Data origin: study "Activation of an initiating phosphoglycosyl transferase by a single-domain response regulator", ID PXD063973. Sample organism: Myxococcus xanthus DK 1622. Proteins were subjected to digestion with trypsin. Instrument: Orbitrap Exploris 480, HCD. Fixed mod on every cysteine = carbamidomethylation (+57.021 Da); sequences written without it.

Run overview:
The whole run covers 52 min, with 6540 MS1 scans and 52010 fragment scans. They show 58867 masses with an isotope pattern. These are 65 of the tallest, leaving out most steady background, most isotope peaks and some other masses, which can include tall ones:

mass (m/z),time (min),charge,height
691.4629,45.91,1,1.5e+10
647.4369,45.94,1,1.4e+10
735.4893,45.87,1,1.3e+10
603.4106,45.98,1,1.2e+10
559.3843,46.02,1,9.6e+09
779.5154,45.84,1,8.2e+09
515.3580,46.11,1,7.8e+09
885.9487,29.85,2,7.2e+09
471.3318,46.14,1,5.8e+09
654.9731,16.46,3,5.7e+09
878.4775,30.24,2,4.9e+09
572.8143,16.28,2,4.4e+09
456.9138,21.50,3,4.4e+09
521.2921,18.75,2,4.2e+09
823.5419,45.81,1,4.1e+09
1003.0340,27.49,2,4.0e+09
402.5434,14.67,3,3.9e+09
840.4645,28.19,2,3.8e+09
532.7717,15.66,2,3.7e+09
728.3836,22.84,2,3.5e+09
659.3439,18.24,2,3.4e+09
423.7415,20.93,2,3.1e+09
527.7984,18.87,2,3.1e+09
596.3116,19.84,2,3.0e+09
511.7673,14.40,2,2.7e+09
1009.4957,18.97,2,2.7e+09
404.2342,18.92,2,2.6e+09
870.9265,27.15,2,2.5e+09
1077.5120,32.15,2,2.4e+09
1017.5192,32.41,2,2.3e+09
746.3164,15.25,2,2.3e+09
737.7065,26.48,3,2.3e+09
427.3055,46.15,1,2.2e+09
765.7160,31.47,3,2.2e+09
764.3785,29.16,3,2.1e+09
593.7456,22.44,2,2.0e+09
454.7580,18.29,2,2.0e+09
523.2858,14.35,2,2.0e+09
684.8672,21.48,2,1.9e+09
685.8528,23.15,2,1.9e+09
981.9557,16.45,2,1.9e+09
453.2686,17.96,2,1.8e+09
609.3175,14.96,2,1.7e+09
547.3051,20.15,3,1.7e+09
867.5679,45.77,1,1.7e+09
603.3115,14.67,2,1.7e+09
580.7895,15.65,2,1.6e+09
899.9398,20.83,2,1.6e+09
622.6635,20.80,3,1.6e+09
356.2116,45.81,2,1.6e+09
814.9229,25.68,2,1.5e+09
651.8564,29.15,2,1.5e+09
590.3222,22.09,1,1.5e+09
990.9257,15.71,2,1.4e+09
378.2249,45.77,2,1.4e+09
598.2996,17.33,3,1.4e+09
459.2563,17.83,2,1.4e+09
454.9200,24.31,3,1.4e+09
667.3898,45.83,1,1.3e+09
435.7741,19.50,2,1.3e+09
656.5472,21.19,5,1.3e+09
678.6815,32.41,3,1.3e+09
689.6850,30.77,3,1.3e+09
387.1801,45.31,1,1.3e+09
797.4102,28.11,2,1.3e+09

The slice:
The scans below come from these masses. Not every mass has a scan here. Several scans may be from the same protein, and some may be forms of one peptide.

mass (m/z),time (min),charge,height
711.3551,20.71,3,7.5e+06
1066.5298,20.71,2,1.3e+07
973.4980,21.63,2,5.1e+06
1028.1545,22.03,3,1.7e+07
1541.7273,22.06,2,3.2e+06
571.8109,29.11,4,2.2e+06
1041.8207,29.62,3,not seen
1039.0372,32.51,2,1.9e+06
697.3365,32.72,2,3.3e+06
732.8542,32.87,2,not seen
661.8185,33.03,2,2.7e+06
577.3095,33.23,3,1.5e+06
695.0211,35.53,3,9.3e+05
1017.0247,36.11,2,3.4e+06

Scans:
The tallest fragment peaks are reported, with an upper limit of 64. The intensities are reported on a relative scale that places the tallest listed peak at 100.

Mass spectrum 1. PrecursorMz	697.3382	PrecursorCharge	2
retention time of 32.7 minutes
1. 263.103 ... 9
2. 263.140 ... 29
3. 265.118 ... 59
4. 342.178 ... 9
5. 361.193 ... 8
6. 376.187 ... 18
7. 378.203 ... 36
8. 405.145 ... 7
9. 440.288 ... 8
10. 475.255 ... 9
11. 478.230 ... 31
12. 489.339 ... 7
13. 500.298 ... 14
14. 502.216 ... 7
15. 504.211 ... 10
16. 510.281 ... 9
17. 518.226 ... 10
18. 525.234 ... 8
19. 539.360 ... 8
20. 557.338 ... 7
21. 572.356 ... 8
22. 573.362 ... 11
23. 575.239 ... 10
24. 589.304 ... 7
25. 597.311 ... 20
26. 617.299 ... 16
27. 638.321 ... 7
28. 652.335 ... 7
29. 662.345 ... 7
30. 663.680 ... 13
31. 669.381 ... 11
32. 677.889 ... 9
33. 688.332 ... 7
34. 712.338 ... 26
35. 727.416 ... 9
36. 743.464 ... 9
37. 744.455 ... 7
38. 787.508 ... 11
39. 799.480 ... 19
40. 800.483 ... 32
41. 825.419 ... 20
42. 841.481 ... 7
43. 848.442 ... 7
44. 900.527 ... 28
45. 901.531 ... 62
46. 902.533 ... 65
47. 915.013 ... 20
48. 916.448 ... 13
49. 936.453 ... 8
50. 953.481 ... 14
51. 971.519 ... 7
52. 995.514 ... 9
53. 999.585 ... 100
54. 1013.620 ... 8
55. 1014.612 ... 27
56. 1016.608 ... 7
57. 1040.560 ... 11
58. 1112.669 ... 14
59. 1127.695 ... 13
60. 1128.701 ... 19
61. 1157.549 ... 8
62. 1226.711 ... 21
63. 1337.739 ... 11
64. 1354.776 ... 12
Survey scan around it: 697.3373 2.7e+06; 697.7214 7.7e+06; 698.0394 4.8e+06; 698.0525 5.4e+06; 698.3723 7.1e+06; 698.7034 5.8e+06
Proposed peptide: VLSDMAIADPSGFA
ID confidence: 0.60
Protein: Large ribosomal subunit protein bL20 (rplT, Q1D6E1), if the peptide is right
Labelled peaks:
ion	m/z
y5	478.230
y6-H2O	575.239
a6	589.304
b6	617.299
prec-H2O^2+	688.332
b9	916.448
b12	1157.549

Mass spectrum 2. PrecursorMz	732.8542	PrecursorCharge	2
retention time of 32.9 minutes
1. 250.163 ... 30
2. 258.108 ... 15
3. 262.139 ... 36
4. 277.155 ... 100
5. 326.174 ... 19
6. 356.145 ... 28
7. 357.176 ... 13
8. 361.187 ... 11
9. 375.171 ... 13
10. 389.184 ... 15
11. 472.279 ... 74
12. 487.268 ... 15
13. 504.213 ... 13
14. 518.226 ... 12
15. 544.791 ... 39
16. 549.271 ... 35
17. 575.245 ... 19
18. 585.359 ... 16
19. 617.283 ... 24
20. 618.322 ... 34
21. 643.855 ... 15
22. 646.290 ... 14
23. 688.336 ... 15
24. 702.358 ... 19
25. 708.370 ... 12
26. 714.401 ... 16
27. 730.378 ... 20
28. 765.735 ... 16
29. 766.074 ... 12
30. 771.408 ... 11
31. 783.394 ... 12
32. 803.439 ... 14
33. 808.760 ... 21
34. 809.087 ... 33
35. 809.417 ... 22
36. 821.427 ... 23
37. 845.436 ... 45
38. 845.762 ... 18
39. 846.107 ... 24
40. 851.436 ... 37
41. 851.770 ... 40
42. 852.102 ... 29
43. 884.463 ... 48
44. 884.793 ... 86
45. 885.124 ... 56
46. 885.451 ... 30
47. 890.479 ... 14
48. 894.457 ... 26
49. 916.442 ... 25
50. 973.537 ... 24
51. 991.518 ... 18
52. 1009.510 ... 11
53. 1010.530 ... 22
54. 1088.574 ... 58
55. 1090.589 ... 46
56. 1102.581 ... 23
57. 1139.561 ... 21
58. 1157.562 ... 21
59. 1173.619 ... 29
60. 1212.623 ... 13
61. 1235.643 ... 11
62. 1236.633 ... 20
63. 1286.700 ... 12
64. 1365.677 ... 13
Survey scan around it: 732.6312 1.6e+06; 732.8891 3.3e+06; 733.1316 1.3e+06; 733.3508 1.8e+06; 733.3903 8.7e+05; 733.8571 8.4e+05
Proposed peptide: VLSDMAIADPSGFAA
ID confidence: 0.60
Protein: Large ribosomal subunit protein bL20 (rplT, Q1D6E1), if the peptide is right
Labelled peaks:
ion	m/z
y6	549.271
y7-H2O	646.290
b7	730.378
b8-H2O	783.394
b9	916.442
b12-H2O	1139.561
b12	1157.562

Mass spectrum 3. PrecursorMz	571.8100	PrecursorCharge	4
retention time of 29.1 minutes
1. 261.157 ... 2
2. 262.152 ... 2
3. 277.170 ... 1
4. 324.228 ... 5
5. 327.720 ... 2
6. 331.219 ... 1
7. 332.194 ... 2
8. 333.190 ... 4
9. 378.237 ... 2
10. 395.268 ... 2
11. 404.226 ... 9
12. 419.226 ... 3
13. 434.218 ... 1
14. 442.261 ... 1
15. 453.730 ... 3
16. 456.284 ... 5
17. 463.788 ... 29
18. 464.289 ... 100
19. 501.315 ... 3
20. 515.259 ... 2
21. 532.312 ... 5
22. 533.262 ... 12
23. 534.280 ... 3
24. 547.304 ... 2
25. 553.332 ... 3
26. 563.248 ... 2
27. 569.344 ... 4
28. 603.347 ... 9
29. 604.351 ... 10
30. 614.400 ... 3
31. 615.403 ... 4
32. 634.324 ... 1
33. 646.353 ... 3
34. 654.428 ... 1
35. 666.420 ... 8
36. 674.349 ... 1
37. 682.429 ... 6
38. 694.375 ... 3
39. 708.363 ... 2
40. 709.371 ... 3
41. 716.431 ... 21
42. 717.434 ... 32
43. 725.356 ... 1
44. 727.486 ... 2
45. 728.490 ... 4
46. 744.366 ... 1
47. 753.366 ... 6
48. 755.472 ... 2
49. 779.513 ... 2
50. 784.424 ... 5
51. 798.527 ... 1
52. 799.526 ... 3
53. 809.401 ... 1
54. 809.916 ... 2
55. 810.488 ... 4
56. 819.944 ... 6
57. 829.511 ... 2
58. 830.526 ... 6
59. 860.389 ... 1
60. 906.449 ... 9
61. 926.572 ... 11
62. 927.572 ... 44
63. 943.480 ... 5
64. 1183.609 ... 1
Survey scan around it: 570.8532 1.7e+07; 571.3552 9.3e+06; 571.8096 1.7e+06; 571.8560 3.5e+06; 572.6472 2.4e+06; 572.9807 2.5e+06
Proposed peptide: KVEVPLLGFDKDPEALEAASR
ID confidence: 0.98
Protein: THUMP domain/methyltransferase domain protein (MXAN_1458, Q1DCA8)
Labelled peaks:
ion	m/z
y2	262.152
b5^2+	277.170
y3	333.190
y4	404.226
b4	456.284
y5-H2O	515.259
y5	533.262
b5	553.332
y6	646.353
b6	666.420
y14-H2O^2+	744.366
y14^2+	753.366
b7	779.513
b14^2+	784.424
y15^2+	809.916
b15^2+	819.944
y17-NH3^2+	906.449
y9	943.480
Likely interfering peptide: TIPIIAISAGGK, charge 2, m/z 570.86; its peaks: y3 261.157, y4 332.194, y5 419.226, y6 532.312, y7 603.347, y8 716.431, y9 829.511, y10 926.572

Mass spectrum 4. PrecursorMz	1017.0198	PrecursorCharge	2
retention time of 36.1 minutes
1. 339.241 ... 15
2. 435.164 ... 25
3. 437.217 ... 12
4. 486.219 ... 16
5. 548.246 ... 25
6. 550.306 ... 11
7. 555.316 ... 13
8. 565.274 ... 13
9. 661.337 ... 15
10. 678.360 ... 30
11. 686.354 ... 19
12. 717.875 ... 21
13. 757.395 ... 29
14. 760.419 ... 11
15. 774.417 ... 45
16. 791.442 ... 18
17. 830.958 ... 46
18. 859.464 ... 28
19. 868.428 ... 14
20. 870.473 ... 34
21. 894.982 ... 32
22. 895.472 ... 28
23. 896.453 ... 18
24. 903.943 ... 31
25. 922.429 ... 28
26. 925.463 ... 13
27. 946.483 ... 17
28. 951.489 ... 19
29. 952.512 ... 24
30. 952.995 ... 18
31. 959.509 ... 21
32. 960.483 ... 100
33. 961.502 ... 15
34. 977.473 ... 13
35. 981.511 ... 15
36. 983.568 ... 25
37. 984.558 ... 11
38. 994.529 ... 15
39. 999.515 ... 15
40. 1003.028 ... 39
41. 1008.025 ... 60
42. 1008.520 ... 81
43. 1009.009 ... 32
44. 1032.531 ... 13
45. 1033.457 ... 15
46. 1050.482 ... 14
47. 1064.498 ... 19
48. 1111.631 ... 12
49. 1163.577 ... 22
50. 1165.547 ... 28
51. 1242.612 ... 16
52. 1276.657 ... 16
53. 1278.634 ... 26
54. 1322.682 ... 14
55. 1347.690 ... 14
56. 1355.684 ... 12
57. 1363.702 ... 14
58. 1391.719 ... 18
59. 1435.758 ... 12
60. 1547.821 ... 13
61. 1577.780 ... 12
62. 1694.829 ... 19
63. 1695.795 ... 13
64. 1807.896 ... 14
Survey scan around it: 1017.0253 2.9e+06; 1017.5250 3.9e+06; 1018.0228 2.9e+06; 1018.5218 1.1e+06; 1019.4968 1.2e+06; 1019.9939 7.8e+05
Proposed peptide: none found
Seems to contain ions of: INTQWLLTSGTTEANAWK, charge 2, m/z 1017.52; its peaks: y9 977.473, y10 1064.498, y11 1165.547, y12 1278.634, y13 1391.719

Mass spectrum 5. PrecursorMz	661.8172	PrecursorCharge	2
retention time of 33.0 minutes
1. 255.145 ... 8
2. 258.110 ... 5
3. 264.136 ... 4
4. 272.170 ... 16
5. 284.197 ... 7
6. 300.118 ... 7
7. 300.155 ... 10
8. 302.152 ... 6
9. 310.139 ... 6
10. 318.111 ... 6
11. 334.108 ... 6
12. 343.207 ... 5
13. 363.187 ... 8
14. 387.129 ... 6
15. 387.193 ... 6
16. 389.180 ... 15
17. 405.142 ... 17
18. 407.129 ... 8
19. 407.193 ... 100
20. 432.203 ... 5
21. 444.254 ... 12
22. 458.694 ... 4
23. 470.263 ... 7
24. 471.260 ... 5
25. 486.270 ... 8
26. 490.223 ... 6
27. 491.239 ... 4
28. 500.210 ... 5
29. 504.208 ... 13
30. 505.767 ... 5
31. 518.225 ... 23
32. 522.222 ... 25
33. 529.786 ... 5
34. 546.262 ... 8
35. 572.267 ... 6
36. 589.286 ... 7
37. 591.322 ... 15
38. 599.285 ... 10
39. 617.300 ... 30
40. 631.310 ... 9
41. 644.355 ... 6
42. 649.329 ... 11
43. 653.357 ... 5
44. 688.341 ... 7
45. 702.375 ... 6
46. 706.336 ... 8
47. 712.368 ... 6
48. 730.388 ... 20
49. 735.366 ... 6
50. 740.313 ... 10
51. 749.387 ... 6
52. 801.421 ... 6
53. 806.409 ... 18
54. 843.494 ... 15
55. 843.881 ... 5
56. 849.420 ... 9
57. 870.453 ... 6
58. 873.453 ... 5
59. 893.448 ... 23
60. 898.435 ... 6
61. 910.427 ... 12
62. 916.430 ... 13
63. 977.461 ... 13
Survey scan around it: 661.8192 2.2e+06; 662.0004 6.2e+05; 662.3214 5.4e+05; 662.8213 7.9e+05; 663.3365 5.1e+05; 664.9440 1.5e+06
Proposed peptide: VLSDMAIADPSGF
ID confidence: 0.99
Protein: Large ribosomal subunit protein bL20 (rplT, Q1D6E1)
Labelled peaks:
ion	m/z
internal-IAD	300.155
y3	310.139
internal-DMA	318.111
internal-SDM	334.108
y4-H2O	389.180
y4	407.193
y5-H2O	504.208
y5	522.222
b5	546.262
b6-H2O	599.285
b6	617.300
y7-H2O	688.341
y7	706.336
b7-H2O	712.368
b7	730.388
b8	801.421
b9-H2O	898.435
b9	916.430

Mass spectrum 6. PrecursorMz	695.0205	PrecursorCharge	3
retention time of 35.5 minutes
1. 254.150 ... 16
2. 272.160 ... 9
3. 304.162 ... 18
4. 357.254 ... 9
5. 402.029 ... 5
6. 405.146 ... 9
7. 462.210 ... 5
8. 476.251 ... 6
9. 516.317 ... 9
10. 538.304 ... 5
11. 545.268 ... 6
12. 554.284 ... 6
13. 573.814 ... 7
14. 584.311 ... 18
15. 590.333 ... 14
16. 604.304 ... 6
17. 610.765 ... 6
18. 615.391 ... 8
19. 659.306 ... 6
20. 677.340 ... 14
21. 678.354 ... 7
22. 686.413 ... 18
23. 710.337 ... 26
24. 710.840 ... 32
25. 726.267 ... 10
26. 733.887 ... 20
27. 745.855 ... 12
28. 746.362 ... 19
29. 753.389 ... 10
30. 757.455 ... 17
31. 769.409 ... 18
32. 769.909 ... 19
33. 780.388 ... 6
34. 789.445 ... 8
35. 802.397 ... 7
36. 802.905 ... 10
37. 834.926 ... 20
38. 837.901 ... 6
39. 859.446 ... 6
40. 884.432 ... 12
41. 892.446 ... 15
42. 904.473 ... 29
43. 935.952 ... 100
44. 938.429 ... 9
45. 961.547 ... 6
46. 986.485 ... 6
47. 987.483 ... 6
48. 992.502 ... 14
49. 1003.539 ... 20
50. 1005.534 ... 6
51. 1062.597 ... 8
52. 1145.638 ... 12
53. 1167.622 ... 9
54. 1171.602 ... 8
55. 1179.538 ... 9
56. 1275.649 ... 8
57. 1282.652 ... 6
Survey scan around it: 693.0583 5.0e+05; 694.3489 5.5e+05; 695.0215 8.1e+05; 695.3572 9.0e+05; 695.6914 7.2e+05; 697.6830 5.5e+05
Proposed peptide: VLSDMAIADPSGFAAVANIAK and a sodium ion in place of a proton (+21.982 Da), position not fixed by the fragments
ID confidence: 0.90
Protein: Large ribosomal subunit protein bL20 (rplT, Q1D6E1)
Labelled peaks:
ion	m/z
internal-SDMA	405.146
y5	516.317
y6	615.391
y14^2+	677.340
y7	686.413
y15^2+	733.887
y8	757.455
y16^2+	769.409
y16^2+ M+1	769.909
y17^2+	834.926
y18^2+	892.446
y19^2+	935.952
b9	938.429
y10	961.547
y20^2+	992.502
y12	1145.638
b12	1179.538
y13	1282.652

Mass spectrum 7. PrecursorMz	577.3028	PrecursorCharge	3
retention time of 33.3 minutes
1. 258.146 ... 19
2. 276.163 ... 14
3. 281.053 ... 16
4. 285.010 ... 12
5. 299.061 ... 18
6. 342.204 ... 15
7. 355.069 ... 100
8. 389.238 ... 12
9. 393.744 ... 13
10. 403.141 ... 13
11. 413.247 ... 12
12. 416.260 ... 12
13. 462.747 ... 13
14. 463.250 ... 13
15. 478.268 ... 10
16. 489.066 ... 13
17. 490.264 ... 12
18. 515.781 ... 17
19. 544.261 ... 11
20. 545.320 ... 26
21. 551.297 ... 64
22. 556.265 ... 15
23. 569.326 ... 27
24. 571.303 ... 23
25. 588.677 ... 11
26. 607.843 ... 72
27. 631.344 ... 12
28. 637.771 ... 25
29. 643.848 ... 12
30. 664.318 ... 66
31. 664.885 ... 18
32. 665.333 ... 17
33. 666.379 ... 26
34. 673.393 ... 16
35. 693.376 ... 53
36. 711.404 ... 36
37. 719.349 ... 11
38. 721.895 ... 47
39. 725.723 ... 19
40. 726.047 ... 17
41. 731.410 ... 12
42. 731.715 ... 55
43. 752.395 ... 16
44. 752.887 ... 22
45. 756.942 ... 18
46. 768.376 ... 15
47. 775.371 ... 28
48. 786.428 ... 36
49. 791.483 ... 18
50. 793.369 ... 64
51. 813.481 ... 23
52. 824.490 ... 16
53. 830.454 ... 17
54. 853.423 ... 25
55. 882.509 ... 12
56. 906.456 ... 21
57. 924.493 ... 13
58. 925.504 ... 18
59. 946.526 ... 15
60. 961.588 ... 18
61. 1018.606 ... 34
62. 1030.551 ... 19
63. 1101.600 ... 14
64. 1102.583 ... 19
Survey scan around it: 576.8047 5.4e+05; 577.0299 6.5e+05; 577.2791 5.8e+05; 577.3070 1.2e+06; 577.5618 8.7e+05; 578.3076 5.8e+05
Proposed peptide: GTEDLLADELKELGAR
ID confidence: 0.99
Protein: THUMP domain/methyltransferase domain protein (MXAN_1458, Q1DCA8)
Labelled peaks:
ion	m/z
internal-DLL	342.204
y7^2+	393.744
b4	403.141
y4	416.260
y9^2+	515.781
y10^2+	551.297
prec-H2O^3+	571.303
y11^2+	607.843
y6	673.393
y13^2+	721.895
y14^2+	786.428
y9	1030.551
y10	1101.600

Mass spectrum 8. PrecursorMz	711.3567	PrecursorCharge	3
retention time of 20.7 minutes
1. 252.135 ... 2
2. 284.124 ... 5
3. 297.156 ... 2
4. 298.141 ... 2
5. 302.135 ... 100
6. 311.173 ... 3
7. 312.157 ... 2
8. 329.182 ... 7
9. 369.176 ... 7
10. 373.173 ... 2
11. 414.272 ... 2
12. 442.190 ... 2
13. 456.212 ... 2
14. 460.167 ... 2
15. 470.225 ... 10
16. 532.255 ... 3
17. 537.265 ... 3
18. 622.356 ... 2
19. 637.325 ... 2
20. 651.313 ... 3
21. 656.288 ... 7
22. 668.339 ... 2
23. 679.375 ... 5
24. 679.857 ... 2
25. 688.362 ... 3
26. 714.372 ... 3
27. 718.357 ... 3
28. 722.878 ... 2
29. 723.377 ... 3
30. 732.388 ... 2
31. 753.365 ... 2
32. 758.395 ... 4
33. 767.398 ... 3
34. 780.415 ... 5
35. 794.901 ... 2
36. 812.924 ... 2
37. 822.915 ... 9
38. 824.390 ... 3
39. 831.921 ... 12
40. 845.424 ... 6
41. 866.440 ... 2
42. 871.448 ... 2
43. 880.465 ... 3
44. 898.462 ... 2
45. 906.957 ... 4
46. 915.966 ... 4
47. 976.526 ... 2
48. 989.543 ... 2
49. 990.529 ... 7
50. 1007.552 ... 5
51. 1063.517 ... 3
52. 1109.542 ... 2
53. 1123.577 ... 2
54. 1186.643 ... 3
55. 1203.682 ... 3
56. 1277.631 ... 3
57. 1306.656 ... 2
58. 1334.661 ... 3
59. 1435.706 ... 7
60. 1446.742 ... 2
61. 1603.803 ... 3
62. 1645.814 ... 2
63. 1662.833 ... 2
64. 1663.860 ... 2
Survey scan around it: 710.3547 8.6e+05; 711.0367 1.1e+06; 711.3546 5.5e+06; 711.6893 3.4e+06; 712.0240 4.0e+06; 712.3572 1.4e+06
Proposed peptide: QVTGPADKPLPVGDSAEPAPAD
ID confidence: 0.90
Protein: Uncharacterized protein (MXAN_3716, Q1D621)
Labelled peaks:
ion	m/z
y3-H2O	284.124
internal-AEP	298.141
y3	302.135
b3-H2O	311.173
b3-NH3	312.157
b3	329.182
b4-NH3	369.176
y4	373.173
internal-PVGDS	456.212
y5	470.225
b6-NH3	537.265
internal-PADKPL	622.356
b7-H2O	651.313
b14-NH3^2+	679.857
b14^2+	688.362
b15-H2O^2+	722.878
b15-H2O^2+ M+1	723.377
b16-H2O^2+	758.395
b16^2+	767.398
b17-H2O^2+	822.915
b17^2+	831.921
b18-H2O^2+	871.448
b19-H2O^2+	906.957
b19^2+	915.966
b10-H2O	989.543
b10-NH3	990.529
b10	1007.552
b12-NH3	1186.643
b12	1203.682
b17-NH3	1645.814
b17	1662.833

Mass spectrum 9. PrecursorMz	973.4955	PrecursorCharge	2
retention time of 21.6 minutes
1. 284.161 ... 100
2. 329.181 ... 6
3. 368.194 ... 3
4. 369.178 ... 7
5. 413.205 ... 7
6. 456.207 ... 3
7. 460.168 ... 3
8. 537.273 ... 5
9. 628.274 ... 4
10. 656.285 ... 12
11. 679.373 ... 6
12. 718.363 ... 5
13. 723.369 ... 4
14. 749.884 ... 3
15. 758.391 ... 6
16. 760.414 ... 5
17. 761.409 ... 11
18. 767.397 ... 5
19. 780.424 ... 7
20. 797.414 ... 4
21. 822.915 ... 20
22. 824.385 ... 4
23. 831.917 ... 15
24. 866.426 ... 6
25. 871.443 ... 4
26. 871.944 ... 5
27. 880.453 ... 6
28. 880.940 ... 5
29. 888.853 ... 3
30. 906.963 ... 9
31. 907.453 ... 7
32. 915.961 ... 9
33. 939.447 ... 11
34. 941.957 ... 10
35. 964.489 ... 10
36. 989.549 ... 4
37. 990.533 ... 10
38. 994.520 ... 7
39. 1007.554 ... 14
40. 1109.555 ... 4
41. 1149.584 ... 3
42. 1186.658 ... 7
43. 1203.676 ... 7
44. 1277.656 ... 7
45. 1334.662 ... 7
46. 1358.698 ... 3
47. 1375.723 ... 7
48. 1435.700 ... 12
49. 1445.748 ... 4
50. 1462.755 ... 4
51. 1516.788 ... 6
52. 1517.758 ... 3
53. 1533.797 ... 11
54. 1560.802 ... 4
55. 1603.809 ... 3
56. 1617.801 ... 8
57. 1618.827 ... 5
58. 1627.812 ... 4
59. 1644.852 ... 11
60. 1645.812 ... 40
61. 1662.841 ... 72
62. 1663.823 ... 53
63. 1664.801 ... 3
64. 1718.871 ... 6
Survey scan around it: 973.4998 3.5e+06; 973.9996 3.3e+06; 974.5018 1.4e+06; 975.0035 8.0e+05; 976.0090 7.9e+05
Against scan 8, this peptide measures about 186.07 Da lighter. Shared peaks include scan 8's b3, b10, b12, b16^2+, b17, b17^2+ and b19^2+. Moved by the same mass: scan 8's y5 to 284.161 (y3 here).
Proposed peptide: QVTGPADKPLPVGDSAEPAP
ID confidence: 0.99
Protein: Uncharacterized protein (MXAN_3716, Q1D621)
Labelled peaks:
ion	m/z
y3	284.161
b3	329.181
b4-H2O	368.194
b4-NH3	369.178
y4	413.205
internal-PVGDS	456.207
b6-NH3	537.273
b15-NH3^2+	723.369
b16-H2O^2+	758.391
b16^2+	767.397
b8	797.414
b17-H2O^2+	822.915
y9-H2O	824.385
b17^2+	831.917
b18-H2O^2+	871.443
b18-NH3^2+	871.944
b18^2+	880.453
b19-H2O^2+	906.963
b19-NH3^2+	907.453
b19^2+	915.961
y10	939.447
prec-H2O^2+	964.489
b10-H2O	989.549
b10-NH3	990.533
b10	1007.554
y12	1149.584
b12-NH3	1186.658
b12	1203.676
y13	1277.656
b14-NH3	1358.698
b14	1375.723
b15-NH3	1445.748
b15	1462.755
b16-NH3	1516.788
b16	1533.797
y16	1560.802
y17	1617.801
b17-H2O	1644.852
b17-NH3	1645.812
b17	1662.841
y18	1718.871

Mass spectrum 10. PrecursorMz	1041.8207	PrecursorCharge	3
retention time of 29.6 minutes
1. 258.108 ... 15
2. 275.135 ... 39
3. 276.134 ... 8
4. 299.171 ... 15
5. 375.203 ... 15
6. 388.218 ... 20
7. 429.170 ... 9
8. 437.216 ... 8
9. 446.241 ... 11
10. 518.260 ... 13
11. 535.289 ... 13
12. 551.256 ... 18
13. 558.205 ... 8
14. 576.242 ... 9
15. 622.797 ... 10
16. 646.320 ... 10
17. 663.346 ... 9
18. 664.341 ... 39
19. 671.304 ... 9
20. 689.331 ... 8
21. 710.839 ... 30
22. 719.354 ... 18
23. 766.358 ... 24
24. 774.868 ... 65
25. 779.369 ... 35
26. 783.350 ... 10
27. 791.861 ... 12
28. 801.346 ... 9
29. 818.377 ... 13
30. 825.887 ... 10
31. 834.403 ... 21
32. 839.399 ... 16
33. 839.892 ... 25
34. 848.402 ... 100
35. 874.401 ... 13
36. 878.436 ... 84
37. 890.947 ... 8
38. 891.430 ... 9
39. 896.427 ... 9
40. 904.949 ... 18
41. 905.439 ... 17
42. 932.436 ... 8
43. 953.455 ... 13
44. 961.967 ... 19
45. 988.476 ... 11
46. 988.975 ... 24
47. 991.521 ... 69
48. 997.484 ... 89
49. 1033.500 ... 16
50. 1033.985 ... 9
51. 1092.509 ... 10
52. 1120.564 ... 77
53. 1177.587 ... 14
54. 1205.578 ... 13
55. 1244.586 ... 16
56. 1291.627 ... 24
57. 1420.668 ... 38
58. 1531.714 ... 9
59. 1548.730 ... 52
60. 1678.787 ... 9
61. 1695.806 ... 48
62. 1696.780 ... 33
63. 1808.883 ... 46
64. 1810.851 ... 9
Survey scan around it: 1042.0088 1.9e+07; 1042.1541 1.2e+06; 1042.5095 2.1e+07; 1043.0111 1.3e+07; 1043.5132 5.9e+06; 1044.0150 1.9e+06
Proposed peptide: unknown

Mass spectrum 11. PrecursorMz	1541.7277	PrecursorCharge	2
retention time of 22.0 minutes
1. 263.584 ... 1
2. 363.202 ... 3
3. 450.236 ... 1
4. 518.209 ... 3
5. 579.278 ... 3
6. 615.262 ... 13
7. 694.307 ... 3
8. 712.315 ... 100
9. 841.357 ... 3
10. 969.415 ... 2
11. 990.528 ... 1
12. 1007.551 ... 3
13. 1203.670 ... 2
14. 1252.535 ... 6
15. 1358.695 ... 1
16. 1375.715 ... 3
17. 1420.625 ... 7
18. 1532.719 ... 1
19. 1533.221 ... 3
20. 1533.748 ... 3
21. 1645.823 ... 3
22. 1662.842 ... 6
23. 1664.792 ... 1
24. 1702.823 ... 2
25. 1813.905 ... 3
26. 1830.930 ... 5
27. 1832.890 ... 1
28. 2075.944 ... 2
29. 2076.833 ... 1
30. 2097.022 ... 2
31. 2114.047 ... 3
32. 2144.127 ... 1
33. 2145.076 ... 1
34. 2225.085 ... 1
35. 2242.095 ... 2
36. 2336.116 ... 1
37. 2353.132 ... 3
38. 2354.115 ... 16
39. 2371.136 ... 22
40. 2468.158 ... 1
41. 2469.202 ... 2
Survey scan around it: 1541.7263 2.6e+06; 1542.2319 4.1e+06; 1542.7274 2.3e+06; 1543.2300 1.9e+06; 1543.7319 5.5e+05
Compared with scan 8, the neutral mass is about 950.39 Da heavier. Recurring here: scan 8's b10, b12 and b17. Moved by the same mass: that scan's y3 to 1252.535 (y13 here), y5 to 1420.625 (y15 here).
Proposed peptide: QVTGPADKPLPVGDSAEPAPADGAEPPPASED
ID confidence: 0.90
Protein: Uncharacterized protein (MXAN_3716, Q1D621)
Labelled peaks:
ion	m/z
internal-PPPA	363.202
internal-PPPAS	450.236
y5	518.209
internal-PPPASE	579.278
y6	615.262
y7-H2O	694.307
y7	712.315
y8	841.357
y10	969.415
b10-NH3	990.528
b10	1007.551
b12	1203.670
y13	1252.535
b14-NH3	1358.695
b14	1375.715
y15	1420.625
prec-H2O^2+	1532.719
prec-NH3^2+	1533.221
b17-NH3	1645.823
b17	1662.842
b19-NH3	1813.905
b19	1830.930
b22-NH3	2097.022
b22	2114.047
b24-NH3	2225.085
b24	2242.095
b25-H2O	2353.132
b25-NH3	2354.115
b25	2371.136

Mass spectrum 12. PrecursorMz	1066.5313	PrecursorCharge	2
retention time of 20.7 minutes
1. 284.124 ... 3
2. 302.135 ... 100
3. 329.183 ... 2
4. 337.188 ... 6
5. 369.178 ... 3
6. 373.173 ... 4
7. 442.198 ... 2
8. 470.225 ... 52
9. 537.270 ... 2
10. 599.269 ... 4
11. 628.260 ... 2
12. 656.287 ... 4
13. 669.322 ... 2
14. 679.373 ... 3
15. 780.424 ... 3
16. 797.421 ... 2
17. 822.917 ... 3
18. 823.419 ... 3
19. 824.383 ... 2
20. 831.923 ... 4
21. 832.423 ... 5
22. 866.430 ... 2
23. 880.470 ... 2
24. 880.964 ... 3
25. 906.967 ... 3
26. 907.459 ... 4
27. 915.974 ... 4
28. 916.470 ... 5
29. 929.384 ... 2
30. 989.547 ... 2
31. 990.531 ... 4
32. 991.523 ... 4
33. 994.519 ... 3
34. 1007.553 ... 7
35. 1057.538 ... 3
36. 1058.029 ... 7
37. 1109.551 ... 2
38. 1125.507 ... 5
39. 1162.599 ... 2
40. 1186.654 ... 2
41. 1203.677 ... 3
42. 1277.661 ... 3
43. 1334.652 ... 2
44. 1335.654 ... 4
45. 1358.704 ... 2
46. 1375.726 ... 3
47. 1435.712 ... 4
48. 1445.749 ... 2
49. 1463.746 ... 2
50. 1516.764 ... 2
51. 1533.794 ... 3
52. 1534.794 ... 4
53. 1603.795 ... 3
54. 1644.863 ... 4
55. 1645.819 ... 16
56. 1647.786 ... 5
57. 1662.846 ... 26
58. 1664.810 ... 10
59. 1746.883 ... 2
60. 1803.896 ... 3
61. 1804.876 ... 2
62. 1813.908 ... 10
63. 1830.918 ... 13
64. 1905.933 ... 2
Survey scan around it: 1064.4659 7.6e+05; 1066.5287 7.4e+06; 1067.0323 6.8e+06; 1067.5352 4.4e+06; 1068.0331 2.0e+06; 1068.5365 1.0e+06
Same neutral mass as scan 8, in a different charge state and at about the same time. The peaks in common include that scan's b10, b12, b17, b17^2+, b19^2+, y3, y4 and y5.
Proposed peptide: QVTGPADKPLPVGDSAEPAPAD
ID confidence: 0.99
Protein: Uncharacterized protein (MXAN_3716, Q1D621)
Labelled peaks:
ion	m/z
y3-H2O	284.124
y3	302.135
b3	329.183
internal-PAPA	337.188
b4-NH3	369.178
y4	373.173
y5	470.225
b6-NH3	537.270
y6	599.269
b7	669.322
b8	797.421
b17-H2O^2+	822.917
b17-NH3^2+	823.419
b17^2+	831.923
b17^2+ M+1	832.423
b19-H2O^2+	906.967
b19-NH3^2+	907.459
b19^2+	915.974
b19^2+ M+1	916.470
y10	929.384
b10-H2O	989.547
b10-NH3	990.531
b10	1007.553
prec-H2O^2+	1057.538
prec-NH3^2+	1058.029
y12	1125.507
b12-NH3	1186.654
b12	1203.677
y14	1335.654
b14-NH3	1358.704
b14	1375.726
b15-NH3	1445.749
y15	1463.746
b16-NH3	1516.764
b16	1533.794
b16 M+1	1534.794
b17-NH3	1645.819
b17	1662.846
y18	1746.883
y19	1803.896
b19-NH3	1813.908
b19	1830.918

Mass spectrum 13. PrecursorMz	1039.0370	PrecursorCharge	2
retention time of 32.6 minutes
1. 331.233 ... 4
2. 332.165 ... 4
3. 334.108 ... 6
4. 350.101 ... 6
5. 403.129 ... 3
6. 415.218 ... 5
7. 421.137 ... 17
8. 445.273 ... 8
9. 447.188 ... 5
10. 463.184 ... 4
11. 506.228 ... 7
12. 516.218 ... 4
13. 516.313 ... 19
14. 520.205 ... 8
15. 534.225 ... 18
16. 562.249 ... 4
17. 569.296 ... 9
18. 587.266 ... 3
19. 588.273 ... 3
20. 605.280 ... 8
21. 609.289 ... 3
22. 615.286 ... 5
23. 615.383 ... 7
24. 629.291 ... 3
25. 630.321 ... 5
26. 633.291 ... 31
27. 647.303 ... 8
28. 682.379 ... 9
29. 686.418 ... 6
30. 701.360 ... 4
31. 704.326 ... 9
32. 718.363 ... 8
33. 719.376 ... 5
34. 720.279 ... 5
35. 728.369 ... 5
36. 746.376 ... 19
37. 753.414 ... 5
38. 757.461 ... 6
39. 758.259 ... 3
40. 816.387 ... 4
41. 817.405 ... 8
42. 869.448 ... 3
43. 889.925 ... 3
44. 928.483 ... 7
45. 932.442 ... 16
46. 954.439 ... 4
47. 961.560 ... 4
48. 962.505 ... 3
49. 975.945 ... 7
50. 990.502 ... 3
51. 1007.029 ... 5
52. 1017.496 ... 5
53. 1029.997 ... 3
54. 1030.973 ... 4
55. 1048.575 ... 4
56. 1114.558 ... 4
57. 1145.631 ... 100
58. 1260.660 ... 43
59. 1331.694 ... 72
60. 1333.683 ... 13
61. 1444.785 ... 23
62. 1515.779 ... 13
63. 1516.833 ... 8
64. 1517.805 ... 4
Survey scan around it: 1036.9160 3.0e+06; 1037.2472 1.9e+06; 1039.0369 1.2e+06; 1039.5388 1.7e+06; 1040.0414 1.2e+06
Relative to scan 6, this peptide measures about 5.98 Da lighter. The peaks in common include that scan's y5, y6, y7, y8 and y12. Shifted by that mass: that scan's b9 to 932.442.
Proposed peptide: VLSDM(+15.99)AIADPSGFAAVANIAK
ID confidence: 0.99
Protein: Large ribosomal subunit protein bL20 (rplT, Q1D6E1)
Labelled peaks:
ion	m/z
y3	331.233
internal-M(+15.99)AI	332.165
internal-DM(+15.99)A	334.108
internal-SDM(+15.99)	350.101
b4	415.218
internal-SDM(+15.99)A	421.137
y4	445.273
internal-DM(+15.99)AI	447.188
internal-LSDM(+15.99)	463.184
y5	516.313
b5	562.249
b6-CH4SO	569.296
b6-H2O	615.286
y6	615.383
b6	633.291
b7-CH4SO	682.379
y7	686.418
b7-H2O	728.369
b7	746.376
b8-CH4SO	753.414
y8	757.461
b8	817.405
b9	932.442
prec-CH4SO^2+	1007.029
y11	1048.575
y12	1145.631
y13	1260.660
y14	1331.694
y15	1444.785

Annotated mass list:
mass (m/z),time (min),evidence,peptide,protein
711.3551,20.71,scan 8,QVTGPADKPLPVGDSAEPAPAD,Uncharacterized protein (Q1D621)
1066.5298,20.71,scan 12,QVTGPADKPLPVGDSAEPAPAD,Uncharacterized protein (Q1D621)
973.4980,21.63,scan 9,QVTGPADKPLPVGDSAEPAP,Uncharacterized protein (Q1D621)
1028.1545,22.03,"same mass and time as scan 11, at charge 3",QVTGPADKPLPVGDSAEPAPADGAEPPPASED,Uncharacterized protein (Q1D621)
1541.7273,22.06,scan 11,QVTGPADKPLPVGDSAEPAPADGAEPPPASED,Uncharacterized protein (Q1D621)
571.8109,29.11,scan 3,KVEVPLLGFDKDPEALEAASR,THUMP domain/methyltransferase domain protein (Q1DCA8)
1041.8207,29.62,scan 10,unlabelled,-
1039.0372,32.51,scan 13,VLSDM(+15.99)AIADPSGFAAVANIAK,rplT
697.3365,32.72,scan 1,VLSDMAIADPSGFA (uncertain),"rplT, if the peptide is right"
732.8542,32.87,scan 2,VLSDMAIADPSGFAA (uncertain),"rplT, if the peptide is right"
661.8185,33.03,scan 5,VLSDMAIADPSGF,rplT
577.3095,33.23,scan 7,GTEDLLADELKELGAR,THUMP domain/methyltransferase domain protein (Q1DCA8)
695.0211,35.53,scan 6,"VLSDMAIADPSGFAAVANIAK, carrying a sodium ion in place of a proton (+21.982 Da) at an undetermined site",rplT
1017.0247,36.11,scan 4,unlabelled,-

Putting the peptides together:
- Scans 3 and 7: 2 peptides of THUMP domain/methyltransferase domain protein (MXAN_1458, Q1DCA8). These scans cover residues 29-44 and 269-289 of its 433 residues.
- Scans 5, 6 and 13: 2 peptides of Large ribosomal subunit protein bL20 (rplT, Q1D6E1). These scans cover residues 93-113 of its 115 residues. Scans 1 and 2 may belong here too.
- Scans 8, 9, 11 and 12: 3 peptides of Uncharacterized protein (MXAN_3716, Q1D621). These scans cover residues 206-237 of its 237 residues.